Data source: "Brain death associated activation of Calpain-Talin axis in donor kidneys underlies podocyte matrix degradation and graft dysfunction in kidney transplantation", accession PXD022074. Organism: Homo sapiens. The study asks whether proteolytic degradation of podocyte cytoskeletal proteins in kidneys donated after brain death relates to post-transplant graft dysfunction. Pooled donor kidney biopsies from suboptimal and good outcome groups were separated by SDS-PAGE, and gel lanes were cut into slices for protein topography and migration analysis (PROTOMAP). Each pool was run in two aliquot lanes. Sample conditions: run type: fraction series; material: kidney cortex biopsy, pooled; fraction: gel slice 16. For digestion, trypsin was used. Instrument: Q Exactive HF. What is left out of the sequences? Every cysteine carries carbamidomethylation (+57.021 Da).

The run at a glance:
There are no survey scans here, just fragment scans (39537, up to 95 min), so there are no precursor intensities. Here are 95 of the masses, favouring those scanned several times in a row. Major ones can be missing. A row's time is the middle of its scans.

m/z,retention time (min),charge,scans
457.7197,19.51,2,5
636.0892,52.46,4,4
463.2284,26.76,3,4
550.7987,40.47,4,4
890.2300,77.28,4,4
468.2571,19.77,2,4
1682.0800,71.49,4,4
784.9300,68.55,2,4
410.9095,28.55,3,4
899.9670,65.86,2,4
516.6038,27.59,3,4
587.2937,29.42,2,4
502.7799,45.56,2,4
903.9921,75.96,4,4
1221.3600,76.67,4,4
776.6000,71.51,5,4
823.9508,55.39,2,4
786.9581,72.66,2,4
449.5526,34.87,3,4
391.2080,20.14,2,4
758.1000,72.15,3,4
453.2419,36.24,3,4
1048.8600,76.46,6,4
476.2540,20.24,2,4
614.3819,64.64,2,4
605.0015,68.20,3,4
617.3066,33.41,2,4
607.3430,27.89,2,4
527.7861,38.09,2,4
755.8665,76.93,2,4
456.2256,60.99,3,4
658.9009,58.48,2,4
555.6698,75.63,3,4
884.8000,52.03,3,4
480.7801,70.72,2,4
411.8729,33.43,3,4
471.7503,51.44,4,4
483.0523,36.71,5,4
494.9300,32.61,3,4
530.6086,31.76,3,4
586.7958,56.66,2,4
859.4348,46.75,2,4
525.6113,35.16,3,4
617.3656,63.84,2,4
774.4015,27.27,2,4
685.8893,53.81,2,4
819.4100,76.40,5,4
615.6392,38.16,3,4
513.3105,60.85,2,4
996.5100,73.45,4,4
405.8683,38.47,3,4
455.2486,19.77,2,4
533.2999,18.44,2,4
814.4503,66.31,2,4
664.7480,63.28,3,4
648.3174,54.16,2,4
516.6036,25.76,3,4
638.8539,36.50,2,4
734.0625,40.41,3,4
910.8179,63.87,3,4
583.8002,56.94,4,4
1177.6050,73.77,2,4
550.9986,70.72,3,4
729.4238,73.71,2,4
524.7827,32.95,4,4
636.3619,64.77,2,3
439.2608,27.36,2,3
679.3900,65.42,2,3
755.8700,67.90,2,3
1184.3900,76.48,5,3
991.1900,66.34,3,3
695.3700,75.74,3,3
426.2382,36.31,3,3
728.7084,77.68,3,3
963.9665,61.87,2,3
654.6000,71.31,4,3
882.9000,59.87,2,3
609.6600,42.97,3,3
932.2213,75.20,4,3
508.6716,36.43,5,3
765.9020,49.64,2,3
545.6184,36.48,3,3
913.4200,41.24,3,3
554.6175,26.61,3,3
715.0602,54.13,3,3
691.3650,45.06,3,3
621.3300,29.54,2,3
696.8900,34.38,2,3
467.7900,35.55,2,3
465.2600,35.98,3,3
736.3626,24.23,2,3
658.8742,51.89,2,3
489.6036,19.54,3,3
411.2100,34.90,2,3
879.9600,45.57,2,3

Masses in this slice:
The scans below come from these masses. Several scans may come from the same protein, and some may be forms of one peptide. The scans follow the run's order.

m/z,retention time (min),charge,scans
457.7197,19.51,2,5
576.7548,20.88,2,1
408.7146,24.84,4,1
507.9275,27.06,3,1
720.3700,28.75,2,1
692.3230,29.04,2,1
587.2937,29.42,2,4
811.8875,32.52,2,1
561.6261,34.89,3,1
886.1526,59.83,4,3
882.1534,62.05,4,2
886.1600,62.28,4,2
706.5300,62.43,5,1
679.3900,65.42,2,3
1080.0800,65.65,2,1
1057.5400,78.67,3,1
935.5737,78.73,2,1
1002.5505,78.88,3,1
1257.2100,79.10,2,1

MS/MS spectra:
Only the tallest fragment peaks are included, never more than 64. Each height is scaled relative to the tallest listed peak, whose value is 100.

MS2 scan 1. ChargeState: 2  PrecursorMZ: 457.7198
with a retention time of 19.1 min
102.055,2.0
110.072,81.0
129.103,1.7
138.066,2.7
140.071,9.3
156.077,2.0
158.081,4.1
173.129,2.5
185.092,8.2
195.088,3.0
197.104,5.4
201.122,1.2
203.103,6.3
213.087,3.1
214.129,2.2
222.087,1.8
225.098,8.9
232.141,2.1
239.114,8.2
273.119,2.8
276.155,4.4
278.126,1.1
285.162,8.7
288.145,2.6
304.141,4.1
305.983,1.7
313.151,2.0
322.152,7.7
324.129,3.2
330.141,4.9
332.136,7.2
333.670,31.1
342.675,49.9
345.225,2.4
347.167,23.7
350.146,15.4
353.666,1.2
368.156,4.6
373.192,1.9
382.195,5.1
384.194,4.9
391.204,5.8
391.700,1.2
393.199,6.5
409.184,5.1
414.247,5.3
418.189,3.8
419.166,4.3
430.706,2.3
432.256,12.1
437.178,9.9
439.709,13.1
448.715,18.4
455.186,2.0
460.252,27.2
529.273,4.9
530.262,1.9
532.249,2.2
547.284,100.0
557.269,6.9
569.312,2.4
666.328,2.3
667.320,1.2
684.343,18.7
Leading candidate: ETHSIGRD, probability 99%
From: Ester hydrolase C11orf54 (C11orf54, Q9H0W9)
Ions assigned: [(102.055, "a1"), (110.072, "imm H"), (173.129, "int. SI-CO"), (197.104, "int. HS-CO"), (201.122, "int. SI"), (203.103, "a2"), (213.087, "b2-H2O"), (214.129, "int. GR"), (225.098, "int. HS"), (239.114, "int. TH"), (273.119, "y2-NH3"), (313.151, "b6^2"), (330.141, "y3-NH3"), (333.670, "y6-H2O^2"), (342.675, "y6^2"), (347.167, "y3"), (350.146, "b3-H2O"), (368.156, "b3"), (382.195, "b7-H2O^2"), (384.194, "y7-H2O^2"), (391.204, "b7^2"), (393.199, "y7^2"), (414.247, "int. SIGR"), (437.178, "b4-H2O"), (448.715, "precursor-H2O^2"), (455.186, "b4"), (460.252, "y4"), (529.273, "y5-H2O"), (530.262, "y5-NH3"), (547.284, "y5"), (666.328, "y6-H2O"), (667.320, "y6-NH3"), (684.343, "y6")]

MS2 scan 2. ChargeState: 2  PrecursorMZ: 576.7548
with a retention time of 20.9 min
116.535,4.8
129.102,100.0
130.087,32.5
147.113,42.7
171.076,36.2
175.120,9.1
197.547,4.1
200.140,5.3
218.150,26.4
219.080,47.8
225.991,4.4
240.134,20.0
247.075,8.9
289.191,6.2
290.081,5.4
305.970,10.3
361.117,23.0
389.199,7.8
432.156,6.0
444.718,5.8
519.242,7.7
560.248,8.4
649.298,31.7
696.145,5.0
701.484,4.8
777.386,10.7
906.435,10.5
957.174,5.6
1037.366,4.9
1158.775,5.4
Leading candidate: DMEKCEAAAK, probability 99%
From: Retinol dehydrogenase 13 (RDH13, Q8NBN7)
Ions assigned: [(129.102, "y1-H2O"), (130.087, "y1-NH3"), (147.113, "y1"), (200.140, "y2-H2O"), (218.150, "y2"), (219.080, "a2"), (247.075, "b2"), (289.191, "y3"), (290.081, "int. CE"), (361.117, "int. CEA"), (389.199, "y7^2"), (432.156, "int. CEAA"), (444.718, "y8-H2O^2"), (519.242, "y9^2"), (649.298, "y6"), (777.386, "y7"), (906.435, "y8")]

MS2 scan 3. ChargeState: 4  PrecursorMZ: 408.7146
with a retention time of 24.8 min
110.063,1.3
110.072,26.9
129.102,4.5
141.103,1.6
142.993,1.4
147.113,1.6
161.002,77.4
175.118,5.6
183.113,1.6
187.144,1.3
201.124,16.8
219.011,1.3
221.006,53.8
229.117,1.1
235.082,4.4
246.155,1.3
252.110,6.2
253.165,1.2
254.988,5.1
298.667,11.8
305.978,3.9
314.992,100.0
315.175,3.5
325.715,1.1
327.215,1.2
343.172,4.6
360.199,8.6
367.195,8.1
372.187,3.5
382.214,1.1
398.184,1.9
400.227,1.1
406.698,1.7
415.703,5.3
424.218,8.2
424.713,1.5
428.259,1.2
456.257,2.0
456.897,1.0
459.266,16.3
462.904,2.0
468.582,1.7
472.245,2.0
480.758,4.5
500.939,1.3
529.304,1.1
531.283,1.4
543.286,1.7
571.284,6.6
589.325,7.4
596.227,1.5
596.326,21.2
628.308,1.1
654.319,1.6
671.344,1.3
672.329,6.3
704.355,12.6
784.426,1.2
Leading candidate: DIRGETLNHHVNAR, probability 99%
From: Retinol dehydrogenase 13 (RDH13, Q8NBN7)
Ions assigned: [(110.072, "imm H"), (175.118, "y1"), (201.124, "a2"), (229.117, "b2"), (246.155, "y2"), (298.667, "y5^2"), (327.215, "int. IRG"), (343.172, "y3-NH3"), (360.199, "y3"), (367.195, "y6^2"), (415.703, "y7-NH3^2"), (424.218, "y7^2"), (456.257, "int. IRGE"), (459.266, "y4"), (462.904, "b12^3"), (468.582, "y12^3"), (472.245, "y8-NH3^2"), (480.758, "y8^2"), (531.283, "y9^2"), (543.286, "a5"), (571.284, "b5"), (596.326, "y5"), (628.308, "b11-NH3^2"), (654.319, "b6-H2O"), (672.329, "b6")]

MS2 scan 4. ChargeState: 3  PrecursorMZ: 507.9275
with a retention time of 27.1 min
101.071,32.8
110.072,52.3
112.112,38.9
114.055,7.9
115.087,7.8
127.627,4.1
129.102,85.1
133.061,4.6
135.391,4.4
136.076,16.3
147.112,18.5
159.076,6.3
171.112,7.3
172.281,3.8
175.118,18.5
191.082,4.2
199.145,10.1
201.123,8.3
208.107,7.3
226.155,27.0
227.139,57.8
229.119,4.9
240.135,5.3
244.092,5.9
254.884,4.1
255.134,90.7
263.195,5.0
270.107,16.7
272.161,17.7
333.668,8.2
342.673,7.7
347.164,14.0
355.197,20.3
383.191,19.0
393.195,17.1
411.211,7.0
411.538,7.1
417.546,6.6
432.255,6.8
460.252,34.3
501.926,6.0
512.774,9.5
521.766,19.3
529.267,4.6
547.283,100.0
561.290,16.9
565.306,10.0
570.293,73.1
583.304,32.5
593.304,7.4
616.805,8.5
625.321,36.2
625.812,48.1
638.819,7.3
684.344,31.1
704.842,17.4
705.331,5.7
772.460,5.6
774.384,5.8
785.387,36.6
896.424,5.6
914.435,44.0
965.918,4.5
Against scan 1, this peptide measures about 607.34 Da heavier. Recurring here: scan 1's y3, y4, y5, y6, y6^2 and y7^2. Shifted by that mass, divided by the ion's charge: that scan's b6^2 to 616.805 (b11^2 here).
Leading candidate: (+26.02)-IDQPKETHSIGRD, probability 65%
From: Ester hydrolase C11orf54 (C11orf54, Q9H0W9), if the peptide is right
Ions assigned: [(101.071, "imm Q"), (110.072, "imm H"), (112.112, "a1"), (171.112, "int. IG"), (201.123, "int. SI"), (226.155, "int. PK"), (227.139, "a2"), (244.092, "int. DQ"), (255.134, "b2"), (333.668, "y6-H2O^2"), (342.673, "y6^2"), (347.164, "y3"), (355.197, "a3"), (383.191, "b3"), (393.195, "y7^2"), (411.211, "b7-NH3^2"), (460.252, "y4"), (501.926, "precursor-H2O^3"), (521.766, "y9^2"), (529.267, "y5-H2O"), (547.283, "y5"), (561.290, "y10-H2O^2"), (570.293, "y10^2"), (593.304, "int. PKETH"), (616.805, "b11^2"), (625.321, "y11-H2O^2"), (625.812, "y11-NH3^2"), (684.344, "y6"), (785.387, "y7"), (896.424, "y8-H2O"), (914.435, "y8")]

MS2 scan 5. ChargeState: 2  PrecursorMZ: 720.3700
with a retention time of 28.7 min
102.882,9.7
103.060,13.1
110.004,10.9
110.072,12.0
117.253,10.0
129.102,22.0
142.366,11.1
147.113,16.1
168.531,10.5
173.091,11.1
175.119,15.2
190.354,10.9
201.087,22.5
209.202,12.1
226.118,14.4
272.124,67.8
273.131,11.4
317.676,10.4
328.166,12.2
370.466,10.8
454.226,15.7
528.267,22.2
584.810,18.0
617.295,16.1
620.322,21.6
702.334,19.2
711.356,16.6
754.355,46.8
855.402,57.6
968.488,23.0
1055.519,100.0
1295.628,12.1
Leading candidate: EAAISLTHENAQR, probability 90%
From: MTRF1L release factor glutamine methyltransferase (HEMK1, Q9Y5R4)
Ions assigned: [(110.072, "imm H"), (173.091, "a2"), (175.119, "y1"), (201.087, "b2"), (272.124, "b3"), (454.226, "b5-H2O"), (528.267, "y9^2"), (584.810, "y10^2"), (617.295, "y5"), (620.322, "y11^2"), (711.356, "precursor-H2O^2"), (754.355, "y6"), (855.402, "y7"), (968.488, "y8"), (1055.519, "y9")]

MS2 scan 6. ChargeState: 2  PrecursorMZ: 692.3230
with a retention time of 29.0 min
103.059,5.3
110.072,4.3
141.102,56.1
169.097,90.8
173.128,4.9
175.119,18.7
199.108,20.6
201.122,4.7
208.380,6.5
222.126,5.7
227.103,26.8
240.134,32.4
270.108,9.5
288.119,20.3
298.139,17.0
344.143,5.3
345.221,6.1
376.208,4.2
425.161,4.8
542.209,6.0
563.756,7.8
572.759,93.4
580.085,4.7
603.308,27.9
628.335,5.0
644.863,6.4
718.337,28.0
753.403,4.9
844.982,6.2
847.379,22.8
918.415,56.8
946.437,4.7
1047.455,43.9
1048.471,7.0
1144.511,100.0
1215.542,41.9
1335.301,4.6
Leading candidate: APAPEAEDEEVAR, probability 99%
From: Retinol dehydrogenase 13 (RDH13, Q8NBN7)
Ions assigned: [(141.102, "a2"), (169.097, "b2"), (175.119, "y1"), (199.108, "int. PE-CO"), (222.126, "b3-H2O"), (227.103, "int. PE"), (240.134, "b3"), (298.139, "int. APE"), (345.221, "y3"), (542.209, "int. PEAED"), (563.756, "y10-H2O^2"), (572.759, "y10^2"), (603.308, "y5"), (718.337, "y6"), (847.379, "y7"), (918.415, "y8"), (1047.455, "y9"), (1144.511, "y10"), (1215.542, "y11")]

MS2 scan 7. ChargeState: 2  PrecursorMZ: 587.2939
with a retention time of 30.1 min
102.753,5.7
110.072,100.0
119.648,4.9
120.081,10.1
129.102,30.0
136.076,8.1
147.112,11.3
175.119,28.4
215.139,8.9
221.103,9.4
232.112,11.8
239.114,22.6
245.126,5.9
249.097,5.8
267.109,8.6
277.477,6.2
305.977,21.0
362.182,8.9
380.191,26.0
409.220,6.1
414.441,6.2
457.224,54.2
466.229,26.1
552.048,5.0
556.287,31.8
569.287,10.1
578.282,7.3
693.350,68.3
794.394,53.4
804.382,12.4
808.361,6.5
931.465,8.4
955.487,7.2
Leading candidate: LEHTHFFSR, probability 99%
From: Ester hydrolase C11orf54 (C11orf54, Q9H0W9)
Ions assigned: [(110.072, "imm H"), (120.081, "imm F"), (175.119, "y1"), (215.139, "a2"), (221.103, "int. HT-H2O"), (239.114, "int. HT"), (245.126, "y2-NH3"), (249.097, "int. EH-H2O"), (267.109, "int. EH"), (362.182, "b3-H2O"), (380.191, "b3"), (409.220, "y3"), (457.224, "y7-H2O^2"), (466.229, "y7^2"), (556.287, "y4"), (578.282, "precursor-H2O^2"), (693.350, "y5"), (794.394, "y6")]

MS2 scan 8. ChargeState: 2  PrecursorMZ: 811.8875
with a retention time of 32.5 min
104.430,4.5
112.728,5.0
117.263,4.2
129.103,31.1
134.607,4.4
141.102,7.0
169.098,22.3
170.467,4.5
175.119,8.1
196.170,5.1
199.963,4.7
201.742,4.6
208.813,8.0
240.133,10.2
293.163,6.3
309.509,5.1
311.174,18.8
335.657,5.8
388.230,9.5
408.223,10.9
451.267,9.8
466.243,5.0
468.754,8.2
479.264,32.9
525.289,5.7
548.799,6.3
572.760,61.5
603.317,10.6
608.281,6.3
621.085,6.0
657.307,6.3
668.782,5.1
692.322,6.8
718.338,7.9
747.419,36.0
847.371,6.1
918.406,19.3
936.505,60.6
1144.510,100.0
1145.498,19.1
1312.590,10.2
Against scan 6, this peptide measures about 239.13 Da heavier. Shared peaks include that scan's y1, y5, y6, y7, y8, y10 and y10^2. Moved by the same mass: scan 6's b2 to 408.223 (b4 here), b3 to 479.264 (b5 here).
Leading candidate: (-17.03)-QKAPAPEAEDEEVAR, probability 99%
From: Retinol dehydrogenase 13 (RDH13, Q8NBN7)
Ions assigned: [(141.102, "int. AP-CO"), (169.098, "int. AP"), (175.119, "y1"), (240.133, "b2"), (293.163, "b3-H2O"), (311.174, "b3"), (408.223, "b4"), (451.267, "a5"), (479.264, "b5"), (572.760, "y10^2"), (603.317, "y5"), (608.281, "y11^2"), (692.322, "y13^2"), (718.338, "y6"), (847.371, "y7"), (918.406, "y8"), (1144.510, "y10"), (1312.590, "y12")]

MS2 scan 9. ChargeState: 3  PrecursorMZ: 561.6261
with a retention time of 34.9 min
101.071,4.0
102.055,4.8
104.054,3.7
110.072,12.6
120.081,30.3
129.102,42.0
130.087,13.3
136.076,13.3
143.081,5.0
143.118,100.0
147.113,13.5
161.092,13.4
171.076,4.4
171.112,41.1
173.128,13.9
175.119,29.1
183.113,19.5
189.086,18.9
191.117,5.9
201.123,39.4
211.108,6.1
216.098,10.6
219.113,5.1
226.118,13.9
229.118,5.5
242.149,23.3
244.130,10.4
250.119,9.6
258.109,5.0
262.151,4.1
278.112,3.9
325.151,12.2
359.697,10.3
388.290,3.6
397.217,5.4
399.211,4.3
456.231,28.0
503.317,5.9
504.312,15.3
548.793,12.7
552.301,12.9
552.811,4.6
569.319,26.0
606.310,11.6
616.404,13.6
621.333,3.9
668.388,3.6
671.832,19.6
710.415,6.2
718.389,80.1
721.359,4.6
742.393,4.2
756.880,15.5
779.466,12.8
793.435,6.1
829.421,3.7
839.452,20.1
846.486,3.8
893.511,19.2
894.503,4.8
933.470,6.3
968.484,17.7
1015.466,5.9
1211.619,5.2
Leading candidate: GIAVMDKEGNVLGHSR, probability 99%
From: Sideroflexin-4 (SFXN4, Q6P4A7)
Ions assigned: [(102.055, "imm E"), (104.054, "imm M"), (110.072, "imm H"), (143.118, "a2"), (171.112, "b2"), (175.119, "y1"), (242.149, "b3"), (244.130, "int. DK"), (262.151, "y2"), (399.211, "y3"), (456.231, "y4"), (548.793, "y10^2"), (569.319, "y5"), (606.310, "y11^2"), (668.388, "y6"), (671.832, "y12^2"), (721.359, "y13^2"), (756.880, "y14^2"), (839.452, "y8"), (968.484, "y9"), (1211.619, "y11")]

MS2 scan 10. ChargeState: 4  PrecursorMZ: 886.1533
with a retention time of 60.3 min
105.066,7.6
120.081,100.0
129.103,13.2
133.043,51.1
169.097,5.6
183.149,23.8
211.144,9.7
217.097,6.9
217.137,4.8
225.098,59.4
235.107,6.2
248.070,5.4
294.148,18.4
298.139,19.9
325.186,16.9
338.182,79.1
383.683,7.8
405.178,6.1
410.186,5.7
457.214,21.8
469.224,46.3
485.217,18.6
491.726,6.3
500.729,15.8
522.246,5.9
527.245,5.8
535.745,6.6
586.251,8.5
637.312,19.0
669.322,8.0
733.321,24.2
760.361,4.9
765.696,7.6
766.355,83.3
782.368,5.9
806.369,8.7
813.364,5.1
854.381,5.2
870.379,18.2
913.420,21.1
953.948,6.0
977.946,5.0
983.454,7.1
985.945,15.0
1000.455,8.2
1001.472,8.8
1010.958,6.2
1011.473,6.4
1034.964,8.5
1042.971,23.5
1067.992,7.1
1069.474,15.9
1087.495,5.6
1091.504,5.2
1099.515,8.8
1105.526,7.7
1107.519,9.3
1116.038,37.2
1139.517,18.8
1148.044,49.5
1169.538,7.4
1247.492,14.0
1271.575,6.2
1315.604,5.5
Leading candidate: SHIMPAEFSSCPLNSDEEVNKWLHFYEM(+15.99)K, probability 99%
From: Ester hydrolase C11orf54 (C11orf54, Q9H0W9)
Ions assigned: [(120.081, "imm F"), (129.103, "y1-H2O"), (133.043, "imm C(cam)"), (169.097, "int. PA"), (183.149, "int. PL-CO"), (211.144, "int. PL"), (217.097, "int. FS-H2O"), (225.098, "b2"), (235.107, "int. FS"), (248.070, "int. SC"), (294.148, "y2"), (298.139, "int. PAE"), (325.186, "int. PLN"), (338.182, "b3"), (383.683, "b7^2"), (405.178, "y3-H2O"), (457.214, "b8^2"), (469.224, "b4"), (485.217, "int. CPLN"), (491.726, "b9-H2O^2"), (500.729, "b9^2"), (527.245, "int. PLNSD"), (586.251, "y4"), (637.312, "b6"), (669.322, "y5-CH4SO"), (733.321, "y5"), (765.696, "y18^3"), (766.355, "b7"), (870.379, "y6"), (913.420, "b8"), (953.948, "y15-CH4SO^2"), (983.454, "y7"), (985.945, "y15^2"), (1000.455, "b9"), (1042.971, "y16^2"), (1069.474, "b10-H2O"), (1087.495, "b10"), (1099.515, "y17^2"), (1116.038, "y18-CH4SO^2"), (1139.517, "y18-NH3^2"), (1148.044, "y18^2"), (1169.538, "y8"), (1271.575, "y20^2")]

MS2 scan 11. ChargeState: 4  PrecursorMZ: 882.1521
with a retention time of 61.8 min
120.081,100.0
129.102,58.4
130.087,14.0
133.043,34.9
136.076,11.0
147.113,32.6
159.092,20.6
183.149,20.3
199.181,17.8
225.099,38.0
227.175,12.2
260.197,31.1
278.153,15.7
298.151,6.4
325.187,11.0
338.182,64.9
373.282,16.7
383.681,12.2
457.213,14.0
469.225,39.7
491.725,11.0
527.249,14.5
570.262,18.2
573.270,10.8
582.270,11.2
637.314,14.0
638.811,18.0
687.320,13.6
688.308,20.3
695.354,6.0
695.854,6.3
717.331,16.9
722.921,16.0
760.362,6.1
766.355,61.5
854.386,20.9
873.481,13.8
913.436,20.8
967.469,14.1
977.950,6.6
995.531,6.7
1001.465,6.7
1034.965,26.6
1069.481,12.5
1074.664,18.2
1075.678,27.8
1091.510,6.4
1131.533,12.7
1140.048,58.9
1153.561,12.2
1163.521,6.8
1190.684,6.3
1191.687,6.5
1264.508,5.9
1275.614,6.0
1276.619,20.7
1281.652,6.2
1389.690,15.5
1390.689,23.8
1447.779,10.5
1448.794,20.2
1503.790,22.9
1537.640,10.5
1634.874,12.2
Relative to scan 10, this peptide measures about 16.00 Da lighter. The peaks in common include that scan's b2, b3, b4, b6, b7, b7^2, b8 and b8^2. Moved by the same mass, divided by the ion's charge: scan 10's y5 to 717.331, y6 to 854.386, y7 to 967.469, y15^2 to 977.950, y16^2 to 1034.965.
Leading candidate: SHIMPAEFSSCPLNSDEEVNKWLHFYEMK, probability 99%
From: Ester hydrolase C11orf54 (C11orf54, Q9H0W9)
Ions assigned: [(120.081, "imm F"), (129.102, "y1-H2O"), (130.087, "y1-NH3"), (133.043, "imm C(cam)"), (136.076, "imm Y"), (147.113, "y1"), (159.092, "imm W"), (225.099, "b2"), (278.153, "y2"), (325.187, "int. PLN"), (338.182, "b3"), (383.681, "b7^2"), (457.213, "b8^2"), (469.225, "b4"), (491.725, "b9-H2O^2"), (527.249, "int. PLNSD"), (570.262, "y4"), (637.314, "b6"), (717.331, "y5"), (760.362, "y18^3"), (766.355, "b7"), (854.386, "y6"), (913.436, "b8"), (967.469, "y7"), (977.950, "y15^2"), (1034.965, "y16^2"), (1069.481, "b10-H2O"), (1091.510, "y17^2"), (1131.533, "y18-NH3^2"), (1140.048, "y18^2"), (1153.561, "y8"), (1281.652, "y9")]

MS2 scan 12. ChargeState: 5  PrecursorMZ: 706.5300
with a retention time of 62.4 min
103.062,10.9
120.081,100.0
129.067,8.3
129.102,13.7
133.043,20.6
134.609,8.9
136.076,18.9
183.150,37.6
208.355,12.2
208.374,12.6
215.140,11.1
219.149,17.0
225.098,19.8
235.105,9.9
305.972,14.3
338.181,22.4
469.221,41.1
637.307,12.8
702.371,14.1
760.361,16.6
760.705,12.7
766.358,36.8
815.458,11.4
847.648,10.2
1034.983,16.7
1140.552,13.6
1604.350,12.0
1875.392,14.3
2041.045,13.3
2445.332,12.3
Leading candidate: SHIMPAEFSSCPLNSDEEVNKWLHFYEMK at M+3, probability 80%; else SHIMPAEFSSCPLNSDEEVN(+0.98)KWLHFYEMK at M+2, probability 5%; else SHIMPAEFSSCPLN(+0.98)SDEEVNKWLHFYEMK at M+2, probability 5%
The extra dalton could be deamidation or an isotope peak.
From: Ester hydrolase C11orf54 (C11orf54, Q9H0W9)
Ions assigned, taking the likeliest candidate: [(120.081, "imm F"), (129.102, "y1-H2O"), (133.043, "imm C(cam)"), (136.076, "imm Y"), (225.098, "b2"), (235.105, "int. FS"), (338.181, "b3"), (469.221, "b4"), (637.307, "b6"), (760.361, "y18^3"), (766.358, "b7"), (1034.983, "y16^2")]

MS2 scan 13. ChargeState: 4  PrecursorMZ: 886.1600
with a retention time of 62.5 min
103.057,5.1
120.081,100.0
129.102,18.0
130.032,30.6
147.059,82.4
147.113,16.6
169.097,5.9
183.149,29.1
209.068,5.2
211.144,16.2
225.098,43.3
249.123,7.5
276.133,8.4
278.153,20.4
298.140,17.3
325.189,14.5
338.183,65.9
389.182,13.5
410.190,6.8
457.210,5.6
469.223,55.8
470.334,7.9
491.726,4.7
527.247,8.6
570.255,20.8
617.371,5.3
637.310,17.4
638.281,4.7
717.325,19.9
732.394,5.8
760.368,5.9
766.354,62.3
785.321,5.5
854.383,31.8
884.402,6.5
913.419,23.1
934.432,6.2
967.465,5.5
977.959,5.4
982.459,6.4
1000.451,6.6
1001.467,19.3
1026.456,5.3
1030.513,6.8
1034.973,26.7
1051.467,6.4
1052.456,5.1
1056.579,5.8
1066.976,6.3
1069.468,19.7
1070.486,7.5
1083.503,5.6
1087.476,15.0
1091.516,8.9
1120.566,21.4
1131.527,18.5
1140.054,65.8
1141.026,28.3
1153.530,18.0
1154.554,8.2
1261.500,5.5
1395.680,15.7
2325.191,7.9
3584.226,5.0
Same precursor as scan 10, but 2 min later. A modification may sit on another residue here, which would move the fragments between the two sites. Shared peaks include that scan's b3, b4, b6, b7, b8, b8^2, b9 and b10.
Leading candidate: SHIMPAEFSSCP(+15.99)LNSDEEVNKWLHFYEMK, probability 90%
From: Ester hydrolase C11orf54 (C11orf54, Q9H0W9)
Ions assigned: [(120.081, "imm F"), (129.102, "y1-H2O"), (147.113, "y1"), (169.097, "int. PA"), (225.098, "b2"), (278.153, "y2"), (298.140, "int. PAE"), (338.183, "b3"), (389.182, "y3-H2O"), (457.210, "b8^2"), (469.223, "b4"), (491.726, "b9-H2O^2"), (570.255, "y4"), (637.310, "b6"), (717.325, "y5"), (766.354, "b7"), (854.383, "y6"), (913.419, "b8"), (934.432, "y14^2"), (967.465, "y7"), (977.959, "y15^2"), (1000.451, "b9"), (1026.456, "y16-NH3^2"), (1034.973, "y16^2"), (1069.468, "b10-H2O"), (1087.476, "b10"), (1091.516, "y17^2"), (1153.530, "y8"), (1395.680, "y10")]

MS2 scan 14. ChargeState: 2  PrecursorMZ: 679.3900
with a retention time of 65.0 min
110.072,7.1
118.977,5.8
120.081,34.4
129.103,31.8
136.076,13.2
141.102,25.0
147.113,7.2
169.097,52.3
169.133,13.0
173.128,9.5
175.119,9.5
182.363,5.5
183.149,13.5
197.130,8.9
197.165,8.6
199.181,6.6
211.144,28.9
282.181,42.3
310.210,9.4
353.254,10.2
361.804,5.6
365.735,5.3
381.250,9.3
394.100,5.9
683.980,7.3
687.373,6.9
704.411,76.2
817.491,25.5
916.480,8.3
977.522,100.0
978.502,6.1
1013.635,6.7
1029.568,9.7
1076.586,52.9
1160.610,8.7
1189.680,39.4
Leading candidate: APLVCLPVFVSR, probability 99%
From: Ester hydrolase C11orf54 (C11orf54, Q9H0W9)
Ions assigned: [(120.081, "imm F"), (141.102, "a2"), (169.097, "b2"), (169.133, "int. PV-CO"), (175.119, "y1"), (183.149, "int. PL-CO"), (197.130, "int. PV"), (211.144, "int. PL"), (282.181, "b3"), (310.210, "int. PLV"), (353.254, "a4"), (381.250, "b4"), (687.373, "y6-NH3"), (704.411, "y6"), (817.491, "y7"), (977.522, "y8"), (1076.586, "y9"), (1189.680, "y10")]

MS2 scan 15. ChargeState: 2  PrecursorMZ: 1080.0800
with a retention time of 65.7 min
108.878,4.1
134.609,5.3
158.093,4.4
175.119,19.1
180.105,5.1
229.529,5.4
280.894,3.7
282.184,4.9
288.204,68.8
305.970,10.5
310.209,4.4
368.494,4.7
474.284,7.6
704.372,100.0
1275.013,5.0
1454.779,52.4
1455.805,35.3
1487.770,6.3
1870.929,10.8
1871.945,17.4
Leading candidate: APLVCLPVFVSRDPGFDLR at M+1, probability 60%
From: Ester hydrolase C11orf54 (C11orf54, Q9H0W9), if the peptide is right
Ions assigned: [(158.093, "y1-NH3"), (175.119, "y1"), (282.184, "b3"), (288.204, "y2"), (704.372, "y6"), (1454.779, "b13"), (1487.770, "y13-NH3"), (1870.929, "b17"), (1871.945, "b17+i")]

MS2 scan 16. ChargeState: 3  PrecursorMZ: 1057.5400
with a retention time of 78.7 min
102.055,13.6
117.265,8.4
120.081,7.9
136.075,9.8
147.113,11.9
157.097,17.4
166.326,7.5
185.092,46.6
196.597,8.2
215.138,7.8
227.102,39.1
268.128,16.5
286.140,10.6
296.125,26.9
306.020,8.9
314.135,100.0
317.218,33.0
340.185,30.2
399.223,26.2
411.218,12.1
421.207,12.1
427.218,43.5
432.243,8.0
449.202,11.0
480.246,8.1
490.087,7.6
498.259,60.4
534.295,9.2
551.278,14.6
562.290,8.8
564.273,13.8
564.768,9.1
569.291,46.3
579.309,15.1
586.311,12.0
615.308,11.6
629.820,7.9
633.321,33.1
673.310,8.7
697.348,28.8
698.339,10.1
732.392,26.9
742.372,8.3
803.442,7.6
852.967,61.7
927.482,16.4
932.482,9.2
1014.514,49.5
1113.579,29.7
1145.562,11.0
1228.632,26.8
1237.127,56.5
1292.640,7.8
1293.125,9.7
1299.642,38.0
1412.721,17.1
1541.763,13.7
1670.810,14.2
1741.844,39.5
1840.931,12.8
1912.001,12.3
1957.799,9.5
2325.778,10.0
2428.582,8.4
Leading candidate: SPELAAQPSTYLAVAEELADVSGKYFDGLK at M+1, probability 99%
From: Retinol dehydrogenase 13 (RDH13, Q8NBN7)
Ions assigned: [(102.055, "imm E"), (120.081, "imm F"), (136.075, "imm Y"), (147.113, "y1"), (157.097, "a2"), (185.092, "b2"), (227.102, "int. PE"), (286.140, "a3"), (296.125, "b3-H2O"), (314.135, "b3"), (317.218, "y3"), (340.185, "int. PEL"), (399.223, "a4"), (427.218, "b4"), (432.243, "y4"), (449.202, "int. PSTY"), (480.246, "b5-H2O"), (498.259, "b5"), (551.278, "b6-H2O"), (562.290, "y5-NH3"), (569.291, "b6"), (579.309, "y5"), (633.321, "int. PSTYLA"), (697.348, "b7"), (742.372, "y6"), (927.482, "y8"), (1014.514, "y9"), (1113.579, "y10"), (1145.562, "b11"), (1228.632, "y11"), (1237.127, "y23^2"), (1292.640, "y24-NH3^2"), (1299.642, "y12"), (1412.721, "y13"), (1541.763, "y14"), (1670.810, "y15"), (1741.844, "y16"), (1840.931, "y17"), (1912.001, "y18")]

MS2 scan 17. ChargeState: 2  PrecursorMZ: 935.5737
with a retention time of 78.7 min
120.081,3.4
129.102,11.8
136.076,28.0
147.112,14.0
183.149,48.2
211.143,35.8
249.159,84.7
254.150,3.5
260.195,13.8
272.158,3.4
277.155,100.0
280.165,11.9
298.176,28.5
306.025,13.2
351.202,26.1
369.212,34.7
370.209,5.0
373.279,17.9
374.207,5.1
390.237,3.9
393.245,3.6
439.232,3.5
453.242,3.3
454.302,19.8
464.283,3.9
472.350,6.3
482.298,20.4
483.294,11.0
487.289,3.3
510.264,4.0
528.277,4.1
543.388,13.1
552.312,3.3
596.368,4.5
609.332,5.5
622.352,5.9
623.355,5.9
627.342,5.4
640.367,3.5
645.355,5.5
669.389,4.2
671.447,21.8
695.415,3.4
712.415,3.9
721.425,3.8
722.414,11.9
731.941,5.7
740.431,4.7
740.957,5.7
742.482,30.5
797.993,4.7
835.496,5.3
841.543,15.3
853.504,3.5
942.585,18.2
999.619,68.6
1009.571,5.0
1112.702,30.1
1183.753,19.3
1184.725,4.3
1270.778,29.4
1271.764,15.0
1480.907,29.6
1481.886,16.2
Leading candidate: YLLPLSALGTVAGAAVLLK, probability 99%
From: Retinol dehydrogenase 13 (RDH13, Q8NBN7)
Ions assigned: [(129.102, "y1-H2O"), (136.076, "imm Y"), (147.112, "y1"), (183.149, "int. LP-CO"), (211.143, "int. LP"), (249.159, "a2"), (254.150, "int. LSA-H2O"), (260.195, "y2"), (272.158, "int. LSA"), (277.155, "b2"), (280.165, "int. PLS-H2O"), (298.176, "int. PLS"), (369.212, "int. PLSA"), (373.279, "y3"), (390.237, "b3"), (472.350, "y4"), (482.298, "int. PLSAL"), (487.289, "b4"), (543.388, "y5"), (669.389, "b6-H2O"), (671.447, "y7"), (731.941, "y16-H2O^2"), (740.431, "b7-H2O"), (740.957, "y16^2"), (742.482, "y8"), (841.543, "y9"), (942.585, "y10"), (999.619, "y11"), (1112.702, "y12"), (1183.753, "y13"), (1270.778, "y14"), (1480.907, "y16")]

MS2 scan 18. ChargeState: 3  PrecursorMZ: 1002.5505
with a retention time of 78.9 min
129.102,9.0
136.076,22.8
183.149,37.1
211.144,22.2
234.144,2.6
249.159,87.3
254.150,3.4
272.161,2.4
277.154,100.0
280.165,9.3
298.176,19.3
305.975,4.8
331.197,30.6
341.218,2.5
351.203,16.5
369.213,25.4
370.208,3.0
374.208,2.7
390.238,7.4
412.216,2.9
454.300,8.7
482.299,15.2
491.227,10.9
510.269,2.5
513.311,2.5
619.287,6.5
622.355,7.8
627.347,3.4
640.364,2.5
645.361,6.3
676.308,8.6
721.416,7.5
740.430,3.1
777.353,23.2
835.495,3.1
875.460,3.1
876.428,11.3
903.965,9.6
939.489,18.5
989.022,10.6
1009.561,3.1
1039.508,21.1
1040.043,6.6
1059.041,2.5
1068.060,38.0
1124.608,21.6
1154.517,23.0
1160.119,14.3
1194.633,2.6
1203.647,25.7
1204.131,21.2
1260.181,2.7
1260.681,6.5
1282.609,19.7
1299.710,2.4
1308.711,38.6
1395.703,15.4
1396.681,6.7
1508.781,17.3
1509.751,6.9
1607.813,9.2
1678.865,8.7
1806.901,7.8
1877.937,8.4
Against scan 17, the neutral mass is about 1135.50 Da heavier. Shared peaks include scan 17's b2 and b3. Moved by the same mass, divided by the ion's charge: that scan's y1 to 1282.609 (y12 here), y2 to 1395.703 (y13 here), y3 to 1508.781 (y14 here), y5 to 1678.865 (y16 here), y16^2 to 1308.711 (y27^2 here).
Leading candidate: YLLPLSALGTVAGAAVLLKDYVTGGACPSK, probability 99%
From: Retinol dehydrogenase 13 (RDH13, Q8NBN7)
Ions assigned: [(129.102, "y1-H2O"), (136.076, "imm Y"), (183.149, "int. LP-CO"), (211.144, "int. LP"), (234.144, "y2"), (249.159, "a2"), (254.150, "int. LSA-H2O"), (272.161, "int. LSA"), (277.154, "b2"), (280.165, "int. PLS-H2O"), (298.176, "int. PLS"), (331.197, "y3"), (369.213, "int. PLSA"), (390.238, "b3"), (482.299, "int. PLSAL"), (491.227, "y4"), (619.287, "y6"), (676.308, "y7"), (740.430, "b7-H2O"), (777.353, "y8"), (875.460, "y17^2"), (876.428, "y9"), (903.965, "y18^2"), (939.489, "y19^2"), (989.022, "y20^2"), (1059.041, "y22-H2O^2"), (1068.060, "y22^2"), (1124.608, "y23^2"), (1154.517, "y11"), (1160.119, "y24^2"), (1194.633, "y25-H2O^2"), (1203.647, "y25^2"), (1260.181, "y26^2"), (1260.681, "y26^2+i"), (1282.609, "y12"), (1299.710, "y27-H2O^2"), (1308.711, "y27^2"), (1395.703, "y13"), (1508.781, "y14"), (1678.865, "y16")]

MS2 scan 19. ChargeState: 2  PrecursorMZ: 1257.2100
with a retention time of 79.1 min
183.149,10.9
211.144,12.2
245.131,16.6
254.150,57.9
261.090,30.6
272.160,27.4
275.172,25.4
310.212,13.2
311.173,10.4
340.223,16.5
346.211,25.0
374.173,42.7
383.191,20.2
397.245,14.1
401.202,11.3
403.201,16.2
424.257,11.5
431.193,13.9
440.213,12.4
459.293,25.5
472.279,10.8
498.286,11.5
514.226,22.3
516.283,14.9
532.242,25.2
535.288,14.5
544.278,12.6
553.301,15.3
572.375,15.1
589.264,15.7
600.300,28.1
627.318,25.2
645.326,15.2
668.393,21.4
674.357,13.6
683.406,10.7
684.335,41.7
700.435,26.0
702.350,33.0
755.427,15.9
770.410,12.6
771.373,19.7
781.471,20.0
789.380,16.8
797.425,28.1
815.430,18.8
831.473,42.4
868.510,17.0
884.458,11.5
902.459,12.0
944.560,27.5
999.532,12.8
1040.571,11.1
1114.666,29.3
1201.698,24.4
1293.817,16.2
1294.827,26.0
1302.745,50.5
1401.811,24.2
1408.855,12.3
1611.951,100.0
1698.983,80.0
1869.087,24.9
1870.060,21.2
Leading candidate: GTLMELGISPIVTSGLIMQLLAGAK, probability 99%
From: Protein transport protein Sec61 subunit alpha isoform 1 (SEC61A1, P61619) (or a close relative)
Ions assigned: [(183.149, "int. PI-CO"), (211.144, "int. PI"), (245.131, "int. LM"), (254.150, "b3-H2O"), (261.090, "int. ME"), (272.160, "b3"), (275.172, "y3"), (310.212, "int. PIV"), (346.211, "y4"), (374.173, "int. LME"), (397.245, "int. SPIV"), (403.201, "b4"), (431.193, "int. MELG"), (459.293, "y5"), (532.242, "b5"), (572.375, "y6"), (627.318, "b6-H2O"), (645.326, "b6"), (674.357, "a7"), (683.406, "y7-NH3"), (684.335, "b7-H2O"), (700.435, "y7"), (702.350, "b7"), (797.425, "b8-H2O"), (815.430, "b8"), (831.473, "y8"), (884.458, "b9-H2O"), (902.459, "b9"), (944.560, "y9"), (1114.666, "y11"), (1201.698, "y12"), (1302.745, "y13"), (1401.811, "y14"), (1611.951, "y16"), (1698.983, "y17"), (1869.087, "y19")]

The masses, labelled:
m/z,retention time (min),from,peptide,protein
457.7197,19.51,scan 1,ETHSIGRD,C11orf54
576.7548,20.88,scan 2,DMEKCEAAAK,RDH13
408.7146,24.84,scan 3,DIRGETLNHHVNAR,RDH13
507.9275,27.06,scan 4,(+26.02)-IDQPKETHSIGRD (uncertain),"C11orf54, if the peptide is right"
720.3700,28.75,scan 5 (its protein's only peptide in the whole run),EAAISLTHENAQR,HEMK1 (rests on one peptide)
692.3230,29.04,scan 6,APAPEAEDEEVAR,RDH13
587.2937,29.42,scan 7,LEHTHFFSR,C11orf54
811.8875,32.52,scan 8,(-17.03)-QKAPAPEAEDEEVAR,RDH13
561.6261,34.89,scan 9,GIAVMDKEGNVLGHSR,SFXN4
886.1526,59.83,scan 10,SHIMPAEFSSCPLNSDEEVNKWLHFYEM(+15.99)K,C11orf54
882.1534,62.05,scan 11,SHIMPAEFSSCPLNSDEEVNKWLHFYEMK,C11orf54
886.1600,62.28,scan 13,SHIMPAEFSSCP(+15.99)LNSDEEVNKWLHFYEMK,C11orf54
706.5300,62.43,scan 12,SHIMPAEFSSCPLNSDEEVNKWLHFYEMK at M+3 (uncertain),C11orf54
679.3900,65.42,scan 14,APLVCLPVFVSR,C11orf54
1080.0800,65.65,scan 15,APLVCLPVFVSRDPGFDLR at M+1 (uncertain),"C11orf54, if the peptide is right"
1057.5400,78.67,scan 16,SPELAAQPSTYLAVAEELADVSGKYFDGLK at M+1,RDH13
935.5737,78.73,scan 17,YLLPLSALGTVAGAAVLLK,RDH13
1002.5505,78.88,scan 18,YLLPLSALGTVAGAAVLLKDYVTGGACPSK,RDH13
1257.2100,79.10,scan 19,GTLMELGISPIVTSGLIMQLLAGAK,SEC61A1 (or a close relative)

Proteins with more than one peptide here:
- Scans 1, 7, 10, 11, 12, 13 and 14: 4 peptides of Ester hydrolase C11orf54 (C11orf54, Q9H0W9). These scans cover residues 216-256, 264-272 and 308-315 of its 315 residues. Scans 4 and 15 may belong here too.
- Scans 2, 3, 6, 8, 16, 17 and 18: 7 peptides of Retinol dehydrogenase 13 (RDH13, Q8NBN7). These scans cover residues 4-33, 71-94 and 263-307 of its 331 residues.